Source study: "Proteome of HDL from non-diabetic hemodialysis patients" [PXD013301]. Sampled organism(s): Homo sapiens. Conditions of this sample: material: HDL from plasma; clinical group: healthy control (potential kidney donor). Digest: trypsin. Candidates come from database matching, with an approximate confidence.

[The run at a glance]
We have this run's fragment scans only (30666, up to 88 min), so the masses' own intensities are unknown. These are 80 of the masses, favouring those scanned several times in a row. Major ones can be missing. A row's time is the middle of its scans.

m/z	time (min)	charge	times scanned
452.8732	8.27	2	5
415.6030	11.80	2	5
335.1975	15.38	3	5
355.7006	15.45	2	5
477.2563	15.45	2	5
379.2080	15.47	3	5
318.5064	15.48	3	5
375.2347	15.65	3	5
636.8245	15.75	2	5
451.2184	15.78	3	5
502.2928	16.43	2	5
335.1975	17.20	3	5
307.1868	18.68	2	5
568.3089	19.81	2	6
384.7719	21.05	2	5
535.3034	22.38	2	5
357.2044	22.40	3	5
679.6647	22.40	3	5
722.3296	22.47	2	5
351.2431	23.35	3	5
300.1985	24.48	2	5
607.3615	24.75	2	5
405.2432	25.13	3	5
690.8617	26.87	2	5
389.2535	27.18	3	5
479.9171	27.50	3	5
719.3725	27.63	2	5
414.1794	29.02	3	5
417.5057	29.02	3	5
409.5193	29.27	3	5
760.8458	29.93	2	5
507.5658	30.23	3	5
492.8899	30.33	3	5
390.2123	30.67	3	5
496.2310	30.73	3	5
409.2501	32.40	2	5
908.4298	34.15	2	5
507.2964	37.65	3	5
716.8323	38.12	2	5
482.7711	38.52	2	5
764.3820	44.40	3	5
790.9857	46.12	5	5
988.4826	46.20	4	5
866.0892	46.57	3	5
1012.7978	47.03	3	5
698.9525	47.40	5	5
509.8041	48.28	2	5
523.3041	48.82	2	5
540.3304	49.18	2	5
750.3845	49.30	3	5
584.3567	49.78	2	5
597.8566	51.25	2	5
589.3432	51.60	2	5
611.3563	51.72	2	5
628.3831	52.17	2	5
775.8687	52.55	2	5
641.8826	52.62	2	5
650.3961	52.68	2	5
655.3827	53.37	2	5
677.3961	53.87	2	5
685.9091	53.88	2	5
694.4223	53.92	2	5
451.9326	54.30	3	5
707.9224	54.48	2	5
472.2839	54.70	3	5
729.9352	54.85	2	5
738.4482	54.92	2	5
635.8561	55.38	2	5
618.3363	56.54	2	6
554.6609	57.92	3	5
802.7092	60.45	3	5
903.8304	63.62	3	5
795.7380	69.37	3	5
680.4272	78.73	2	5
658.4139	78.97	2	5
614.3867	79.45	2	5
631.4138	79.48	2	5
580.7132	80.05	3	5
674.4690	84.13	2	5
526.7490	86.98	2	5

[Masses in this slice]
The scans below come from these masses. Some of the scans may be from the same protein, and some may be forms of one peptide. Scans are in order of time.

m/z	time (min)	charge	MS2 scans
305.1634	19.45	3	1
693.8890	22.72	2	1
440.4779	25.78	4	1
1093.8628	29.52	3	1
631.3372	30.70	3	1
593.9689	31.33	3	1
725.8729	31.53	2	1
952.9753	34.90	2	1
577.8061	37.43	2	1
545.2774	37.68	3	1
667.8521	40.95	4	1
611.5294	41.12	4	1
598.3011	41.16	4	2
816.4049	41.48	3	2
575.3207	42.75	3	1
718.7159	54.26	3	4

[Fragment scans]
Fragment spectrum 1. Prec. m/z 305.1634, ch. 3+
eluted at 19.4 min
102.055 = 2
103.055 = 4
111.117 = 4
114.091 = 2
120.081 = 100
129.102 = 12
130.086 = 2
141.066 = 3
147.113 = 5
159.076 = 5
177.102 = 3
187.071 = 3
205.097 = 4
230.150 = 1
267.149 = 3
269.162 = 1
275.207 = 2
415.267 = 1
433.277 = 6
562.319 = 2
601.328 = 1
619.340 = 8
What each peak is:
147.113 y(1)
275.207 y(2)
433.277 y(4)
562.319 y(5)
619.340 y(6)
129.102 y(1)-H2O
130.086 y(1)-NH3
415.267 y(4)-H2O
601.328 y(6)-H2O
267.149 a(2)
141.066 internal GT-H2O
159.076 internal GT
177.102 internal FG-CO
187.071 internal GE
205.097 internal FG
230.150 internal TK
102.055 Imm-E
120.081 Imm-F
Peptide call: FFGEGTKK
Est. probability: 99%

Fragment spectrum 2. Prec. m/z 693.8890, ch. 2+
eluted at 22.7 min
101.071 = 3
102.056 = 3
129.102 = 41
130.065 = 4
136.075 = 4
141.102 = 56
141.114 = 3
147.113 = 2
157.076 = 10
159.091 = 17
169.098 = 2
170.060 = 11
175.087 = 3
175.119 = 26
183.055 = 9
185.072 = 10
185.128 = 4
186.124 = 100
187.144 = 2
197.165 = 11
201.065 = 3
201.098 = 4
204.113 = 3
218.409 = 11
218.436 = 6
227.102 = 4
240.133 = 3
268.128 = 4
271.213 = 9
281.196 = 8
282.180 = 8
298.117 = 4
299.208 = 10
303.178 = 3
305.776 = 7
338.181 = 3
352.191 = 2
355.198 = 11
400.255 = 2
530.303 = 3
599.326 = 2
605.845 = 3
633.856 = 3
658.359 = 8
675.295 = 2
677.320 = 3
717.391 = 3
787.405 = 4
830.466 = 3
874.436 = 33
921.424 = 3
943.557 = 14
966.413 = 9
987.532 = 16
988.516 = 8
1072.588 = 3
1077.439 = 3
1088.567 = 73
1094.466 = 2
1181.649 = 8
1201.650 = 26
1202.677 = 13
What each peak is:
175.119 y(1)
303.178 y(2)
530.303 y(4)
658.359 y(5)
787.405 y(6)
874.436 y(7)
1088.567 y(9)
1201.650 y(10)
299.208 b(2)
400.255 b(3)
281.196 b(2)-H2O
282.180 b(2)-NH3
271.213 a(2)
101.071 Imm-Q
102.056 Imm-E
Peptide call: K(cam)LTISEQNIQR
Est. probability: 65%
Not ruled out: (cam)-KLTISEQNIQR (25%)
The doubt is over which residue is modified.

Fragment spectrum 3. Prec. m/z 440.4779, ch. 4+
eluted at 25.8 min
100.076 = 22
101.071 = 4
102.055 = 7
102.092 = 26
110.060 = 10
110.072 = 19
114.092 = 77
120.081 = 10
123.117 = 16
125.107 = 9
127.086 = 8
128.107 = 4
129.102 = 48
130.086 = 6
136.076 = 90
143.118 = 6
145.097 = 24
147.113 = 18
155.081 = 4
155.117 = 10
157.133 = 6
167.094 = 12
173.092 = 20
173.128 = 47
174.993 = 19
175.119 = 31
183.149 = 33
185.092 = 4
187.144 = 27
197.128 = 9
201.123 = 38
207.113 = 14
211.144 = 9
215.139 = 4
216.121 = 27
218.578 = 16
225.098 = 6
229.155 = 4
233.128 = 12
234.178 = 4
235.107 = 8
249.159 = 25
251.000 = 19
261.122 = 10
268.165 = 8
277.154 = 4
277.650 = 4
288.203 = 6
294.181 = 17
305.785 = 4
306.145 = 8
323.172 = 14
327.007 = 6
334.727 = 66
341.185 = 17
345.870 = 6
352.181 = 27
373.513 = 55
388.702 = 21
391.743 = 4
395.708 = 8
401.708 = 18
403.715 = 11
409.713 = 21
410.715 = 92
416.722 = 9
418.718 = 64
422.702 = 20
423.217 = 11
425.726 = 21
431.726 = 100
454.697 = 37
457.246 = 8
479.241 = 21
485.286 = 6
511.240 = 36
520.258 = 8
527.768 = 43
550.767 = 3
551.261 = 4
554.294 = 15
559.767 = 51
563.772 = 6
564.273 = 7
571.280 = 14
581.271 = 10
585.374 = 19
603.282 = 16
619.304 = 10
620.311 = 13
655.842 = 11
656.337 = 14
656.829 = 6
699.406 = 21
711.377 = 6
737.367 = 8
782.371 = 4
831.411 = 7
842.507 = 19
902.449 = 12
What each peak is:
147.113 y(1)
831.411 y(6)
902.449 y(7)
520.258 y(8)^2
563.772 y(9)^2
620.311 y(10)^2
655.842 y(11)^2
737.367 y(12)^2
173.092 b(2)
129.102 y(1)-H2O
130.086 y(1)-NH3
155.081 b(2)-H2O
268.165 b(3)-H2O
145.097 a(2)
110.072 Imm-H
136.076 Imm-Y
564.273 y(9)^2+i
656.337 y(11)^2+i
Peptide call: ATLYALSHAVNNYH(cam)K
Est. probability: 35%
Not ruled out: other (65%)

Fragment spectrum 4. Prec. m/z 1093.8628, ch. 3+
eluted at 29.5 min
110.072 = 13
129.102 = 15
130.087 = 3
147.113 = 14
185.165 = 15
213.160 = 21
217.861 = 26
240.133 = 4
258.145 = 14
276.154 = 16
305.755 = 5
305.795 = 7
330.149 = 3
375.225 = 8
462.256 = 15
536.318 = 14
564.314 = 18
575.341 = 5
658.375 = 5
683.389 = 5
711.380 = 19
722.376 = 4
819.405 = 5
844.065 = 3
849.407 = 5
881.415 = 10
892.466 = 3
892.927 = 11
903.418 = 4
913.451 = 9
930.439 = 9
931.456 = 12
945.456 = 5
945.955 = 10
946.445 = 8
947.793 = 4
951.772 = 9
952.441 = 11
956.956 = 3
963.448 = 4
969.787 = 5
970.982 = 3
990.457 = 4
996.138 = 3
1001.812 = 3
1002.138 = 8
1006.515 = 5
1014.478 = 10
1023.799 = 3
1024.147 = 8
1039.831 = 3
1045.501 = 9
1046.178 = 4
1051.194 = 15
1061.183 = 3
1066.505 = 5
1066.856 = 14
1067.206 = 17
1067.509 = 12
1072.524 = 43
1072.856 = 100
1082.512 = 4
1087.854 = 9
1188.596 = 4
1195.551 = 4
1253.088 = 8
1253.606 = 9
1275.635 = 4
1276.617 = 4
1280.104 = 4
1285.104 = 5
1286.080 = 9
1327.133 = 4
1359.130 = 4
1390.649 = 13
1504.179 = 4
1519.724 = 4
What each peak is:
147.113 y(1)
276.154 y(2)
375.225 y(3)
462.256 y(4)
575.341 y(5)
722.376 y(6)
892.466 y(8)
1006.515 y(9)
881.415 y(15)^2
945.456 y(16)^2
1285.104 y(22)^2
213.160 b(2)
564.314 b(5)
711.380 b(6)
931.456 b(8)
1275.635 b(11)
1390.649 b(12)
892.927 b(15)^2
956.956 b(16)^2
1014.478 b(17)^2
129.102 y(1)-H2O
130.087 y(1)-NH3
258.145 y(2)-H2O
658.375 y(6)-CH4SO
849.407 y(15)-CH4SO^2
913.451 b(8)-H2O
819.405 b(14)-H2O^2
185.165 a(2)
536.318 a(5)
683.389 a(6)
1072.524 p-CH4SO^3
1087.854 p-H2O^3
110.072 Imm-H
945.955 y(16)^2+i
1072.856 p-CH4SO^3+i
Peptide call: VLVDHFGYTKDDKHEQDM(ox)VNGIM(ox)LSVEK
Est. probability: 99%

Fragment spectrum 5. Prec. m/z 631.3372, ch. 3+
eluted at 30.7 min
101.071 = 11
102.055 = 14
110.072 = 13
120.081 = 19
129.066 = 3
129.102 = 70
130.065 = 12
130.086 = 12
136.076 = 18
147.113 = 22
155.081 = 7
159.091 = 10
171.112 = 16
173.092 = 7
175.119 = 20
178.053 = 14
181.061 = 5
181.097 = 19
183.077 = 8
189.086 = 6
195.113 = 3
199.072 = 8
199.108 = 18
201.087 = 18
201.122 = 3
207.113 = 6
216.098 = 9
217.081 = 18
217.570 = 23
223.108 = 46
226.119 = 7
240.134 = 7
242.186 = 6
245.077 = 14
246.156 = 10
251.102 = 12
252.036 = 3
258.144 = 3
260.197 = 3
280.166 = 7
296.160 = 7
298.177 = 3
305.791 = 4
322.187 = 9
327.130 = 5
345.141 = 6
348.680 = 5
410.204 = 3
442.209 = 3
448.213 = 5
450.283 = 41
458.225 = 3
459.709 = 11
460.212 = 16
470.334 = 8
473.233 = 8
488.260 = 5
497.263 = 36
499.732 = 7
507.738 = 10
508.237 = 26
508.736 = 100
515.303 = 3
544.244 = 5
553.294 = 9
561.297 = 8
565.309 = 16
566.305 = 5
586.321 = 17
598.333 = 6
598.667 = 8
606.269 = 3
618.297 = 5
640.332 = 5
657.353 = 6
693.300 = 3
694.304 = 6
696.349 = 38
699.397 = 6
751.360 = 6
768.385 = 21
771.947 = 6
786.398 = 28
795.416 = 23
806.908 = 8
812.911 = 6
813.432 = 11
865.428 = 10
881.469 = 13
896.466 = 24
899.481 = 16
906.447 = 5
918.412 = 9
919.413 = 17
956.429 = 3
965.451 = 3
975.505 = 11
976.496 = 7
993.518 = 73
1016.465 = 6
What each peak is:
147.113 y(1)
450.283 y(3)
565.309 y(4)
696.349 y(5)
348.680 y(5)^2
795.416 y(6)
896.466 y(7)
993.518 y(8)
497.263 y(8)^2
201.087 b(2)
786.398 b(7)
899.481 b(8)
129.102 y(1)-H2O
130.086 y(1)-NH3
975.505 y(8)-H2O
976.496 y(8)-NH3
488.260 y(8)-H2O^2
183.077 b(2)-H2O
296.160 b(3)-H2O
553.294 b(5)-H2O
640.332 b(6)-H2O
768.385 b(7)-H2O
881.469 b(8)-H2O
102.055 a(1)
173.092 a(2)
280.166 internal PTV-H2O
298.177 internal PTV
327.130 internal ESQ-H2O
345.141 internal ESQ
458.225 internal ESQL
473.233 internal KESQ
544.244 internal PTVMD
101.071 Imm-Q
120.081 Imm-F
Peptide call: EALKESQLPTVMDFRK
Est. probability: 99%

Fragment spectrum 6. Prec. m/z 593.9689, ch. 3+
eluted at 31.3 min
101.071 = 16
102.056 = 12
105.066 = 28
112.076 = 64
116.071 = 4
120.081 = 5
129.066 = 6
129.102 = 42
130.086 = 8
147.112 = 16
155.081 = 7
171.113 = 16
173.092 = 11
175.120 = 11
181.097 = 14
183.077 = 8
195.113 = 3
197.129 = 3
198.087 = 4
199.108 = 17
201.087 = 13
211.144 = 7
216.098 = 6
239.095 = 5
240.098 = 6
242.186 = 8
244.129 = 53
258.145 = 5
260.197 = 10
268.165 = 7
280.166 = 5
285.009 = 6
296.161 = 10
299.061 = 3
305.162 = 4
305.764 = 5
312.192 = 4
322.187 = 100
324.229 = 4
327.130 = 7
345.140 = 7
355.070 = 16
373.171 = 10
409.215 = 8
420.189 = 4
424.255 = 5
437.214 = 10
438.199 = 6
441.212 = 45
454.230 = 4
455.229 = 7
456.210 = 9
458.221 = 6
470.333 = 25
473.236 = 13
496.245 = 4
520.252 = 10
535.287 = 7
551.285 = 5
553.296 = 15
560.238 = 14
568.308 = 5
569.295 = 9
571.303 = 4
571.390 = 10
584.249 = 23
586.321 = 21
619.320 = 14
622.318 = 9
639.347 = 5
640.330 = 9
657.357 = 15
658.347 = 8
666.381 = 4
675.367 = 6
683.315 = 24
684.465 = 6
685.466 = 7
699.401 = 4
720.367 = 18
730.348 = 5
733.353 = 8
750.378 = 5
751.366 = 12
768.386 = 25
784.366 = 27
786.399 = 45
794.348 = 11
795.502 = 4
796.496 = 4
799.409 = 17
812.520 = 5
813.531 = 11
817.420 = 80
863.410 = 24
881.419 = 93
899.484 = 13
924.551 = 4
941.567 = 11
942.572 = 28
Relative to scan 5, the neutral mass is about 112.10 Da lighter. Shared peaks include scan 5's b(2), b(7) and b(8). Shifted by that mass, divided by the ion's charge: scan 5's y(5) to 584.249 (y(4) here), y(6) to 683.315 (y(5) here), y(7) to 784.366 (y(6) here), y(8) to 881.419 (y(7) here), y(8)^2 to 441.212 (y(7)^2 here).
What each peak is:
175.120 y(1)
322.187 y(2)
437.214 y(3)
584.249 y(4)
683.315 y(5)
784.366 y(6)
881.419 y(7)
441.212 y(7)^2
201.087 b(2)
571.303 b(5)
658.347 b(6)
786.399 b(7)
899.484 b(8)
305.162 y(2)-NH3
420.189 y(3)-NH3
520.252 y(4)-CH4SO
619.320 y(5)-CH4SO
720.367 y(6)-CH4SO
863.410 y(7)-H2O
409.215 y(7)-CH4SO^2
817.420 y(14)-NH3^2
183.077 b(2)-H2O
296.161 b(3)-H2O
424.255 b(4)-H2O
553.296 b(5)-H2O
640.330 b(6)-H2O
768.386 b(7)-H2O
102.056 a(1)
173.092 a(2)
171.113 internal PT-CO
181.097 internal PT-H2O
198.087 internal SQ-H2O
199.108 internal PT
211.144 internal LP
216.098 internal SQ
242.186 internal LK
258.145 internal KE
312.192 internal LPT
327.130 internal ESQ-H2O
345.140 internal ESQ
458.221 internal ESQL
473.236 internal KESQ
560.238 internal PTVM(ox)D
101.071 Imm-Q
120.081 Imm-F
Peptide call: EALKESQLPTVM(ox)DFR
Est. probability: 99%

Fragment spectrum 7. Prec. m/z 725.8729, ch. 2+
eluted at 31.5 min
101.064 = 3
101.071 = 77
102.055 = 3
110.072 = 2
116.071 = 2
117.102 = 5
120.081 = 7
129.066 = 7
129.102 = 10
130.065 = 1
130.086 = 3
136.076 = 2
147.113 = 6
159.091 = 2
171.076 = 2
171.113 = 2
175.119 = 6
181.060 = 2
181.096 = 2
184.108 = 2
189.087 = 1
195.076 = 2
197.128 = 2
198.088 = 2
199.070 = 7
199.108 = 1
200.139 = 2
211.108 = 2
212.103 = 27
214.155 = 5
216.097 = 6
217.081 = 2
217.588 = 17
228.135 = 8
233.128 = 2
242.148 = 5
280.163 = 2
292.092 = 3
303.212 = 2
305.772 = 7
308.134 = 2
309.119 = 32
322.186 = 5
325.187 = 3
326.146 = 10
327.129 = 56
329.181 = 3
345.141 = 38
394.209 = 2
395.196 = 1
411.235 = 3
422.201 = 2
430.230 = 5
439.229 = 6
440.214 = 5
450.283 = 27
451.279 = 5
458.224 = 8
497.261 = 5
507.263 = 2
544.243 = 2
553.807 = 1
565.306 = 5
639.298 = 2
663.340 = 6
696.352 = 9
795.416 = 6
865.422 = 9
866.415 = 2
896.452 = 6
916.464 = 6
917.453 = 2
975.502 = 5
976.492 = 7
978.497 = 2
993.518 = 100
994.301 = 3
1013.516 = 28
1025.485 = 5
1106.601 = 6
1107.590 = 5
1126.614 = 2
Relative to scan 5, this peptide measures about 441.26 Da lighter. Recurring here: scan 5's y(1), y(3), y(4), y(5), y(6), y(8) and y(8)^2. Shifted by that mass: scan 5's b(7) to 345.141 (b(3) here), b(8) to 458.224 (b(4) here).
What each peak is:
147.113 y(1)
303.212 y(2)
450.283 y(3)
565.306 y(4)
696.352 y(5)
795.416 y(6)
993.518 y(8)
497.261 y(8)^2
1106.601 y(9)
553.807 y(9)^2
217.081 b(2)
345.141 b(3)
458.224 b(4)
129.102 y(1)-H2O
130.086 y(1)-NH3
975.502 y(8)-H2O
976.492 y(8)-NH3
199.070 b(2)-H2O
327.129 b(3)-H2O
440.214 b(4)-H2O
639.298 b(6)-NH3
102.055 a(1)
189.087 a(2)
430.230 a(4)
171.113 internal PT-CO
181.096 internal PT-H2O
198.088 internal SQ-H2O
199.108 internal PT
214.155 internal QL-CO
216.097 internal SQ
242.148 internal QL
329.181 internal SQL
544.243 internal PTVMD
101.071 Imm-Q
120.081 Imm-F
Peptide call: ESQLPTVMDFRK
Est. probability: 99%

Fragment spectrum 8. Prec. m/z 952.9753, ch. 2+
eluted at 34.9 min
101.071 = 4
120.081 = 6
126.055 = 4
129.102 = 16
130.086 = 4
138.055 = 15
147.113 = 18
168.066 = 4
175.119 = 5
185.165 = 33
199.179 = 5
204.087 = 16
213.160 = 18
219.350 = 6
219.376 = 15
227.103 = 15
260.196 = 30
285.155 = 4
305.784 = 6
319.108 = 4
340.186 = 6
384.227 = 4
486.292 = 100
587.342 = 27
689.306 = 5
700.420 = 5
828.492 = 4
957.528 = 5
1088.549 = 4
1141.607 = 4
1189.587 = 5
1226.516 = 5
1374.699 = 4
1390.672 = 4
What each peak is:
147.113 y(1)
260.196 y(2)
486.292 y(4)
587.342 y(5)
700.420 y(6)
828.492 y(7)
957.528 y(8)
1088.549 y(9)
1374.699 y(12)
213.160 b(2)
384.227 b(4)
129.102 y(1)-H2O
130.086 y(1)-NH3
185.165 a(2)
227.103 internal PE
285.155 internal IGN
319.108 internal GNM(ox)
340.186 internal PEL
101.071 Imm-Q
Peptide call: VIGNM(ox)GQTMEQLTPELK
Est. probability: 95%

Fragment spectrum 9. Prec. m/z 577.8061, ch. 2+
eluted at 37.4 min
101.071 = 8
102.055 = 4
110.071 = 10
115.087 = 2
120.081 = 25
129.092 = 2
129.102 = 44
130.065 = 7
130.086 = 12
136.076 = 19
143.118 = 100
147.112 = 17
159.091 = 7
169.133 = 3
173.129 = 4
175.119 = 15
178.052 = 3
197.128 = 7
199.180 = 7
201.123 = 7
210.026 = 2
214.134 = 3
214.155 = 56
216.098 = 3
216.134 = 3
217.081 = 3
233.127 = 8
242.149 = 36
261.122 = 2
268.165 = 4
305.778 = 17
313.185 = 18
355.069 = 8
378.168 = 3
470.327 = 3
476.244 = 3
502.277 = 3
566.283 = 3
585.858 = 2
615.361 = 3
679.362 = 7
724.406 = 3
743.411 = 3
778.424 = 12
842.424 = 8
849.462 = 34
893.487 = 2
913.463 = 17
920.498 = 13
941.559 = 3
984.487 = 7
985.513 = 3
What each peak is:
175.119 y(1)
566.283 y(4)
679.362 y(5)
842.424 y(6)
913.463 y(7)
984.487 y(8)
242.149 b(2)
313.185 b(3)
476.244 b(4)
849.462 b(7)
502.277 y(4)-CH4SO
615.361 y(5)-CH4SO
778.424 y(6)-CH4SO
920.498 y(8)-CH4SO
143.118 a(1)
214.155 a(2)
136.076 Imm-Y
Peptide call: (cam)-LAAYLM(ox)LMR
Est. probability: 65%
Not ruled out: (cam)-LAAYLMLM(ox)R (25%); other (10%)
The doubt is over which residue is modified.

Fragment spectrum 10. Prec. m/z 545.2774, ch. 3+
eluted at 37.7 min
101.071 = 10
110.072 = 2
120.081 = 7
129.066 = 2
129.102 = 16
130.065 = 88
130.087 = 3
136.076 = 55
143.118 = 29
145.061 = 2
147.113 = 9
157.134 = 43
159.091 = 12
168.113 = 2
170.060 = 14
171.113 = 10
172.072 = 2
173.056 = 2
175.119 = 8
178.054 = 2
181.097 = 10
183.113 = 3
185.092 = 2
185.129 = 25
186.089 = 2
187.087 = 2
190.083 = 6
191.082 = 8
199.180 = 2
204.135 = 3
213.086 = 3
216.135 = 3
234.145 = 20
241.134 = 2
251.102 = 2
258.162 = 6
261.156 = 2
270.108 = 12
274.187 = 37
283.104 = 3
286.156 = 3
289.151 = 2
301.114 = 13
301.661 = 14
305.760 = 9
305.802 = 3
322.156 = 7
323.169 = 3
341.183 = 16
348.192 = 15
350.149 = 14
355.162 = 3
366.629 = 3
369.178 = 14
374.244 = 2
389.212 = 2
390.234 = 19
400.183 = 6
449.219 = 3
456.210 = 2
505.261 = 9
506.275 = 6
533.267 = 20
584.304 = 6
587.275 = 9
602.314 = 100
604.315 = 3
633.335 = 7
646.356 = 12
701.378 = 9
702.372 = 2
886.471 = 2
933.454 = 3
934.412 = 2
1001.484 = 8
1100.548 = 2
What each peak is:
147.113 y(1)
234.145 y(2)
390.234 y(4)
505.261 y(5)
602.314 y(6)
301.661 y(6)^2
701.378 y(7)
886.471 y(9)
1001.484 y(10)
1100.548 y(11)
185.129 b(2)
348.192 b(3)
633.335 b(5)
933.454 b(8)
129.102 y(1)-H2O
130.087 y(1)-NH3
216.135 y(2)-H2O
584.304 y(6)-H2O
157.134 a(2)
145.061 internal N(deam)G-CO
173.056 internal N(deam)G
185.092 internal PD-CO
186.089 internal GQ
213.086 internal PD
258.162 internal WV-CO
270.108 internal PDG
286.156 internal WV
301.114 internal N(deam)GQ
322.156 internal YW-CO
350.149 internal YW
369.178 internal VPDG
400.183 internal VN(deam)GQ
449.219 internal YWV
456.210 internal PDGVS
101.071 Imm-Q
136.076 Imm-Y
159.091 Imm-W
Peptide call: ALYWVN(deam)GQVPDGVSK
Est. probability: 98%

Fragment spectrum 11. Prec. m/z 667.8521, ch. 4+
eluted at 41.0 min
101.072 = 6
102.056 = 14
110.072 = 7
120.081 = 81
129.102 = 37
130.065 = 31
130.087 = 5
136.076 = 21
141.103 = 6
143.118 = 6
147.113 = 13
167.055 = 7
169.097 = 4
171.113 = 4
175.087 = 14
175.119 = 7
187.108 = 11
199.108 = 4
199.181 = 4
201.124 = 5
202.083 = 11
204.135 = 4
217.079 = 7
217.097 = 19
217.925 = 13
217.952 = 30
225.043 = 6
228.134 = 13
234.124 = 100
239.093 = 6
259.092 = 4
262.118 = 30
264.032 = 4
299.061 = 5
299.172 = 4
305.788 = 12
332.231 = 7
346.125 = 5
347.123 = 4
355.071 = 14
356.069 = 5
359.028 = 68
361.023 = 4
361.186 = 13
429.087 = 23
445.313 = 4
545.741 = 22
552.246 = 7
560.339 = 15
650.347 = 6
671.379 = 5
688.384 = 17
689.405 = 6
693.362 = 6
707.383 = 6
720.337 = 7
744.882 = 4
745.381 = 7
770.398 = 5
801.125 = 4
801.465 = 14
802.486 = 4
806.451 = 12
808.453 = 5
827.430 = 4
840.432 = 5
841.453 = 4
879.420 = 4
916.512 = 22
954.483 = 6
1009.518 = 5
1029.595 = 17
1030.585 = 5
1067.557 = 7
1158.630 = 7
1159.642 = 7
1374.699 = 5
What each peak is:
147.113 y(1)
332.231 y(2)
445.313 y(3)
560.339 y(4)
916.512 y(7)
1029.595 y(8)
1158.630 y(9)
1374.699 y(11)
744.882 y(12)^2
262.118 b(2)
361.186 b(3)
840.432 b(8)
954.483 b(9)
1067.557 b(10)
129.102 y(1)-H2O
130.087 y(1)-NH3
671.379 y(5)-NH3
234.124 a(2)
299.172 internal IAN
346.125 internal SEE
101.072 Imm-Q
102.056 Imm-E
110.072 Imm-H
120.081 Imm-F
745.381 y(12)^2+i
1159.642 y(9)+i
Peptide call: NFVASHIANILNSEELDIQDLK(cam)K
Est. probability: 70%
Not ruled out: other (30%)

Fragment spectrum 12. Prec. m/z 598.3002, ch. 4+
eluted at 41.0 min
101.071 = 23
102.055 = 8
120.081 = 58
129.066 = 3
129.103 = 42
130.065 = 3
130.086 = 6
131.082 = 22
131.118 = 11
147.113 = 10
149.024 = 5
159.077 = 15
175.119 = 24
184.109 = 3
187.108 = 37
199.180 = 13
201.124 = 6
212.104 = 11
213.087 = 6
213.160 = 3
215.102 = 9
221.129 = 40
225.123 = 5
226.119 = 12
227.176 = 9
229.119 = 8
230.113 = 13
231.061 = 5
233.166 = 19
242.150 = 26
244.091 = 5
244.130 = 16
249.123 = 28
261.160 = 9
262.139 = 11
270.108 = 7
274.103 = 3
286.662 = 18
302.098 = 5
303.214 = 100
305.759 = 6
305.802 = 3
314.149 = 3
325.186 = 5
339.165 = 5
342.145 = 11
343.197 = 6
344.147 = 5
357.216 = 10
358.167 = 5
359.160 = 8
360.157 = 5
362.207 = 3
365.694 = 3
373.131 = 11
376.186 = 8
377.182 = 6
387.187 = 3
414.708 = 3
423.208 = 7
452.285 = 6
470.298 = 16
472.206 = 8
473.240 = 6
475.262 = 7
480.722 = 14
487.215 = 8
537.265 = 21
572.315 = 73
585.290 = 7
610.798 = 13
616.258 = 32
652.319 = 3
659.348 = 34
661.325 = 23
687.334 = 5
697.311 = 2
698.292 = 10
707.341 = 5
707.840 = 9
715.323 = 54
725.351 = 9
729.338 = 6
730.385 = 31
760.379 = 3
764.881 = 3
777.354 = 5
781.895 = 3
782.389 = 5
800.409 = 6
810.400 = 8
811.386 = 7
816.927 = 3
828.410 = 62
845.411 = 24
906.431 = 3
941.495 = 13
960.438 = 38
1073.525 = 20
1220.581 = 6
What each peak is:
175.119 y(1)
303.214 y(2)
475.262 y(4)
572.315 y(5)
286.662 y(5)^2
659.348 y(6)
730.385 y(7)
365.694 y(7)^2
845.411 y(8)
423.208 y(8)^2
960.438 y(9)
480.722 y(9)^2
1073.525 y(10)
537.265 y(10)^2
1220.581 y(11)
610.798 y(11)^2
661.325 y(12)^2
725.351 y(13)^2
781.895 y(14)^2
244.130 b(2)
359.160 b(3)
487.215 b(4)
616.258 b(5)
715.323 b(6)
358.167 b(6)^2
828.410 b(7)
414.708 b(7)^2
941.495 b(8)
472.206 y(9)-NH3^2
652.319 y(12)-H2O^2
226.119 b(2)-H2O
697.311 b(6)-H2O
810.400 b(7)-H2O
811.386 b(7)-NH3
764.881 b(13)-NH3^2
687.334 a(6)
131.082 internal AS-CO
159.077 internal AS
199.180 internal LL-CO
201.124 internal EV-CO
212.104 internal QT-H2O
213.160 internal VL
221.129 internal TF-CO
227.176 internal LL
229.119 internal EV
230.113 internal QT
231.061 internal DD
233.166 internal FL-CO
242.150 internal LQ
244.091 internal DQ
249.123 internal TF
261.160 internal FL
270.108 internal PGD
274.103 internal DAS
302.098 internal DDA
325.186 internal LQT-H2O
343.197 internal LQT
344.147 internal LDD
362.207 internal TFL
376.186 internal FLD
377.182 internal QTF
101.071 Imm-Q
102.055 Imm-E
120.081 Imm-F
Peptide call: DKDQEVLLQTFLDDASPGDKR
Est. probability: 98%

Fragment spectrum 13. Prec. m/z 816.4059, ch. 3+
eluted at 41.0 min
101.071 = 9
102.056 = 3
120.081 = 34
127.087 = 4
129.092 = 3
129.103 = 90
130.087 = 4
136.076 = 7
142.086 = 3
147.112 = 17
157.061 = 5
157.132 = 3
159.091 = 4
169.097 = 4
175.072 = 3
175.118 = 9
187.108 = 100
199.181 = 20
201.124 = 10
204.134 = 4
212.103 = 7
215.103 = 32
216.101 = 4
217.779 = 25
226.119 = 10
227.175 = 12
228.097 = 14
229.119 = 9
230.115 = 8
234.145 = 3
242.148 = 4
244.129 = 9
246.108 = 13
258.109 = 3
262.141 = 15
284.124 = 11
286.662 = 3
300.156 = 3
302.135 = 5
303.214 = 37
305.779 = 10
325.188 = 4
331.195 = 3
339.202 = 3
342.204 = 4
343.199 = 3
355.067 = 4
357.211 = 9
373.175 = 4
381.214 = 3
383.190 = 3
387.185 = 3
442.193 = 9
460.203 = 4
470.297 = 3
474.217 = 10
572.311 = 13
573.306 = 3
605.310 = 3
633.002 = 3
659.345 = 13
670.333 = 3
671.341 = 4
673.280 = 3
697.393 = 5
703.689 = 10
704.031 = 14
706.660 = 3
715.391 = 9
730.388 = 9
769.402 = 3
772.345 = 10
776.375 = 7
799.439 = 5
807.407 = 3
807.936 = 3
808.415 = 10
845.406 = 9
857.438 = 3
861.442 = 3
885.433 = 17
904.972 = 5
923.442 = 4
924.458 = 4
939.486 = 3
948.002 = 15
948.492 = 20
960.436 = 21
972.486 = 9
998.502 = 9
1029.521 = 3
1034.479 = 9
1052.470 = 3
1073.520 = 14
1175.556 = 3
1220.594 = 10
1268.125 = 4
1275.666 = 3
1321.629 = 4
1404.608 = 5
What each peak is:
175.118 y(1)
303.214 y(2)
572.311 y(5)
286.662 y(5)^2
659.345 y(6)
730.388 y(7)
845.406 y(8)
960.436 y(9)
1073.520 y(10)
1220.594 y(11)
1321.629 y(12)
244.129 b(2)
673.280 b(5)
772.345 b(6)
885.433 b(7)
998.502 b(8)
972.486 y(17)-NH3^2
226.119 b(2)-H2O
605.310 b(10)-H2O^2
857.438 a(7)
325.188 internal LQT-H2O
343.199 internal LQT
101.071 Imm-Q
120.081 Imm-F
Peptide call: DKDQE(cam)VLLQTFLDDASPGDKR
Est. probability: 30%
Not ruled out: DKD(cam)QEVLLQTFLDDASPGDKR (25%); (cam)-DKDQEVLLQTFLDDASPGDKR (5%); DK(cam)DQEVLLQTFLDDASPGDKR (5%); other (35%)
The doubt is over which residue is modified.

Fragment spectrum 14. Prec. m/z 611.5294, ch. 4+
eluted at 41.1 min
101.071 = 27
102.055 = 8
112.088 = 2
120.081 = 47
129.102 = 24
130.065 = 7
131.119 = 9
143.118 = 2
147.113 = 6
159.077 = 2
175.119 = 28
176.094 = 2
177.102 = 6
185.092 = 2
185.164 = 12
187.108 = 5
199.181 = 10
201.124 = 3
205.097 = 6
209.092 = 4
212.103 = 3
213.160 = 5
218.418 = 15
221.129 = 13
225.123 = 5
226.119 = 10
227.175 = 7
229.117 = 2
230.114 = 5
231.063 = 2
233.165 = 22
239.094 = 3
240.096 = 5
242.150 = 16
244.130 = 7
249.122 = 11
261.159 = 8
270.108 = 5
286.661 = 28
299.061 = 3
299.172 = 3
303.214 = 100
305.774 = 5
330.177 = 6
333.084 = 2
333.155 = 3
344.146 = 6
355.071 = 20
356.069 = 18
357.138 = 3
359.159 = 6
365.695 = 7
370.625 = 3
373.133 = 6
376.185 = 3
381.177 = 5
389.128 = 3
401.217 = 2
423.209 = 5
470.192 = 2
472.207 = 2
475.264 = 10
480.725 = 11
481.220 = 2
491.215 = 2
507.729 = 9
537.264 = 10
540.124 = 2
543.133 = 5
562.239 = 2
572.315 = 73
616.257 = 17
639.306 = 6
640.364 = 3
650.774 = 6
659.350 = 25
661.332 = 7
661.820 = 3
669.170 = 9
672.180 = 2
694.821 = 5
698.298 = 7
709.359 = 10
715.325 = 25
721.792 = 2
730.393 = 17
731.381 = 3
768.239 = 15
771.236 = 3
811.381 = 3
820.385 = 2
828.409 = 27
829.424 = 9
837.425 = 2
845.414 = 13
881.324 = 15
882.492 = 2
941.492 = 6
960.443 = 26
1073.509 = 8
Relative to scan 12, the neutral mass is about 52.92 Da heavier. Recurring here: scan 12's y(7)^2, y(8), y(8)^2, y(9), y(9)^2, y(10), y(10)^2 and y(12)^2. Moved by the same mass: that scan's b(5) to 669.170, b(6) to 768.239, b(7) to 881.324.
What each peak is:
175.119 y(1)
303.214 y(2)
475.264 y(4)
572.315 y(5)
286.661 y(5)^2
659.350 y(6)
330.177 y(6)^2
730.393 y(7)
365.695 y(7)^2
845.414 y(8)
423.209 y(8)^2
960.443 y(9)
480.725 y(9)^2
1073.509 y(10)
537.264 y(10)^2
661.332 y(12)^2
244.130 b(2)
359.159 b(3)
669.170 b(5)
768.239 b(6)
881.324 b(7)
401.217 y(3)-NH3
472.207 y(9)-NH3^2
829.424 y(15)-H2O^2
226.119 b(2)-H2O
470.192 b(4)-NH3
159.077 internal AS
185.092 internal SP
185.164 internal VL-CO
199.181 internal LL-CO
201.124 internal LD-CO
212.103 internal QT-H2O
213.160 internal VL
221.129 internal TF-CO
227.175 internal LL
229.117 internal LD
230.114 internal QT
231.063 internal DD
233.165 internal FL-CO
242.150 internal LQ
249.122 internal TF
261.159 internal FL
270.108 internal PGD
344.146 internal LDD
357.138 internal SPGD
376.185 internal FLD
389.128 internal DDAS
491.215 internal FLDD
101.071 Imm-Q
112.088 Imm-R-NH3
120.081 Imm-F
Peptide call: DKDQEVLLQTFLDDASPGDKR and an iron(III) ion in place of three protons (+52.911 Da), position not fixed by the fragments
Est. probability: 90%

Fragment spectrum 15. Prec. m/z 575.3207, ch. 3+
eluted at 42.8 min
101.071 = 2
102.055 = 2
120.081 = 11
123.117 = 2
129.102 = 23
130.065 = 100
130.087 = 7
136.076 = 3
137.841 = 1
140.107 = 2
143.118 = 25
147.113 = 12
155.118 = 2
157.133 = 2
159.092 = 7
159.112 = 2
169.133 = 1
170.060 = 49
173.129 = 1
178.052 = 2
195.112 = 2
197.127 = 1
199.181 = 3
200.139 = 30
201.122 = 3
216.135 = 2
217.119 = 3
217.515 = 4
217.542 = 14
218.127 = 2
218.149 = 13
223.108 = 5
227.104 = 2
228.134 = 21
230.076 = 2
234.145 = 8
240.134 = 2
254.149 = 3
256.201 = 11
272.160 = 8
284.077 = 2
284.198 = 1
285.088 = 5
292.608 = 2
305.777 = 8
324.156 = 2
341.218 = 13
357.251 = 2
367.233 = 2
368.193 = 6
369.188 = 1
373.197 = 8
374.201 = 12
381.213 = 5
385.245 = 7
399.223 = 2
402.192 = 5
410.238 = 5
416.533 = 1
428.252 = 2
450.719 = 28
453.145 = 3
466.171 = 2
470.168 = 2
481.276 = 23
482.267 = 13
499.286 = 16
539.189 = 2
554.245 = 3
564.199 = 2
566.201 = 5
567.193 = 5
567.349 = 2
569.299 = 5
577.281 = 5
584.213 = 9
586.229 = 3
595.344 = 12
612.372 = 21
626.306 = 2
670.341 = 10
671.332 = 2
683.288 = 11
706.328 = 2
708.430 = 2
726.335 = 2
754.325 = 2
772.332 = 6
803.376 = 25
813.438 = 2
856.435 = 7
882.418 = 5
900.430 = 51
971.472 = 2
What each peak is:
147.113 y(1)
218.149 y(2)
577.281 y(5)
706.328 y(6)
803.376 y(7)
402.192 y(7)^2
900.430 y(8)
450.719 y(8)^2
228.134 b(2)
341.218 b(3)
428.252 b(4)
499.286 b(5)
612.372 b(6)
129.102 y(1)-H2O
130.087 y(1)-NH3
201.122 y(2)-NH3
882.418 y(8)-H2O
410.238 b(4)-H2O
481.276 b(5)-H2O
200.139 a(2)
254.149 internal ISA-H2O
272.160 internal ISA
324.156 internal PPE
385.245 internal IISA
554.245 internal PPETE
683.288 internal PPETEE
102.055 Imm-E
Peptide call: (cam)-GIISALLVPPETEEAK
Est. probability: 75%
Not ruled out: other (25%)

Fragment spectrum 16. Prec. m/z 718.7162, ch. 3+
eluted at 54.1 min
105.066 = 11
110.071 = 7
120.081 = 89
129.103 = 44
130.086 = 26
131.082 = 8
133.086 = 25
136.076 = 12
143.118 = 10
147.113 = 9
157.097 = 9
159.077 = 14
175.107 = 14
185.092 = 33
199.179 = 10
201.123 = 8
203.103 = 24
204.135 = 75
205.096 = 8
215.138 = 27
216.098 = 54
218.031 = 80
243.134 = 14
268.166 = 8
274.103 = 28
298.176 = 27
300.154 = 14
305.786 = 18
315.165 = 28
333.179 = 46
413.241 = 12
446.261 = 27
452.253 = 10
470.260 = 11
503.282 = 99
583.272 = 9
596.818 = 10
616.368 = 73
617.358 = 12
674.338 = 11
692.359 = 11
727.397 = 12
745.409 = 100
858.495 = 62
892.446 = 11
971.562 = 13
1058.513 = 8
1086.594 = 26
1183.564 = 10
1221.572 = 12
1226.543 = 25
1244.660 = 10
What each peak is:
147.113 y(1)
204.135 y(2)
333.179 y(3)
446.261 y(4)
503.282 y(5)
616.368 y(6)
745.409 y(7)
858.495 y(8)
1086.594 y(10)
1244.660 y(12)
203.103 b(2)
692.359 b(7)
1183.564 b(12)
129.103 y(1)-H2O
130.086 y(1)-NH3
315.165 y(3)-H2O
727.397 y(7)-H2O
185.092 b(2)-H2O
298.176 b(3)-H2O
470.260 b(5)-H2O
892.446 b(9)-H2O
175.107 a(2)
131.082 internal AS-CO
159.077 internal AS
205.096 internal FG
215.138 internal TL
243.134 internal IE
274.103 internal SAD
300.154 internal ADL
413.241 internal ADLI
120.081 Imm-F
Peptide call: TTLTAFGFASADLIEIGLEGK
Est. probability: 99%

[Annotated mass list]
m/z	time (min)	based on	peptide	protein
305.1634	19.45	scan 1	FFGEGTKK	APOB
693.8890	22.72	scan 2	K(cam)LTISEQNIQR (site uncertain)	APOB
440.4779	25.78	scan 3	ATLYALSHAVNNYH(cam)K (only a guess)	APOB, if the peptide is right
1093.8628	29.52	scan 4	VLVDHFGYTKDDKHEQDM(ox)VNGIM(ox)LSVEK	APOB
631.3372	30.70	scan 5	EALKESQLPTVMDFRK	APOB
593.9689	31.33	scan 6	EALKESQLPTVM(ox)DFR	APOB
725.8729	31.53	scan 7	ESQLPTVMDFRK	APOB
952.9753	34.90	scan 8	VIGNM(ox)GQTMEQLTPELK	APOB
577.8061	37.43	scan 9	(cam)-LAAYLM(ox)LMR (site uncertain)	APOB
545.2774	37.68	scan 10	ALYWVN(deam)GQVPDGVSK	APOB
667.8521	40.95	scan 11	NFVASHIANILNSEELDIQDLK(cam)K (uncertain)	APOB, if the peptide is right
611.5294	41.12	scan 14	DKDQEVLLQTFLDDASPGDKR + an iron(III) ion in place of three protons (+52.911 Da) (site open)	APOB
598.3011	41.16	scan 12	DKDQEVLLQTFLDDASPGDKR	APOB
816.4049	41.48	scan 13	DKDQE(cam)VLLQTFLDDASPGDKR (only a guess)	APOB, if the peptide is right
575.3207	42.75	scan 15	(cam)-GIISALLVPPETEEAK (uncertain)	APOB, if the peptide is right
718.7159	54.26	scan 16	TTLTAFGFASADLIEIGLEGK	APOB

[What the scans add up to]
- Scans 1, 2, 4, 5, 6, 7, 8, 9, 10, 12, 14 and 16: 11 peptides of Apolipoprotein B-100 (APOB, P04114). These scans cover residues 298-305, 334-344, 491-507, 538-567, 617-632, 675-695 and 718-760 of its 4563 residues. Scans 3, 11, 13 and 15 may belong here too.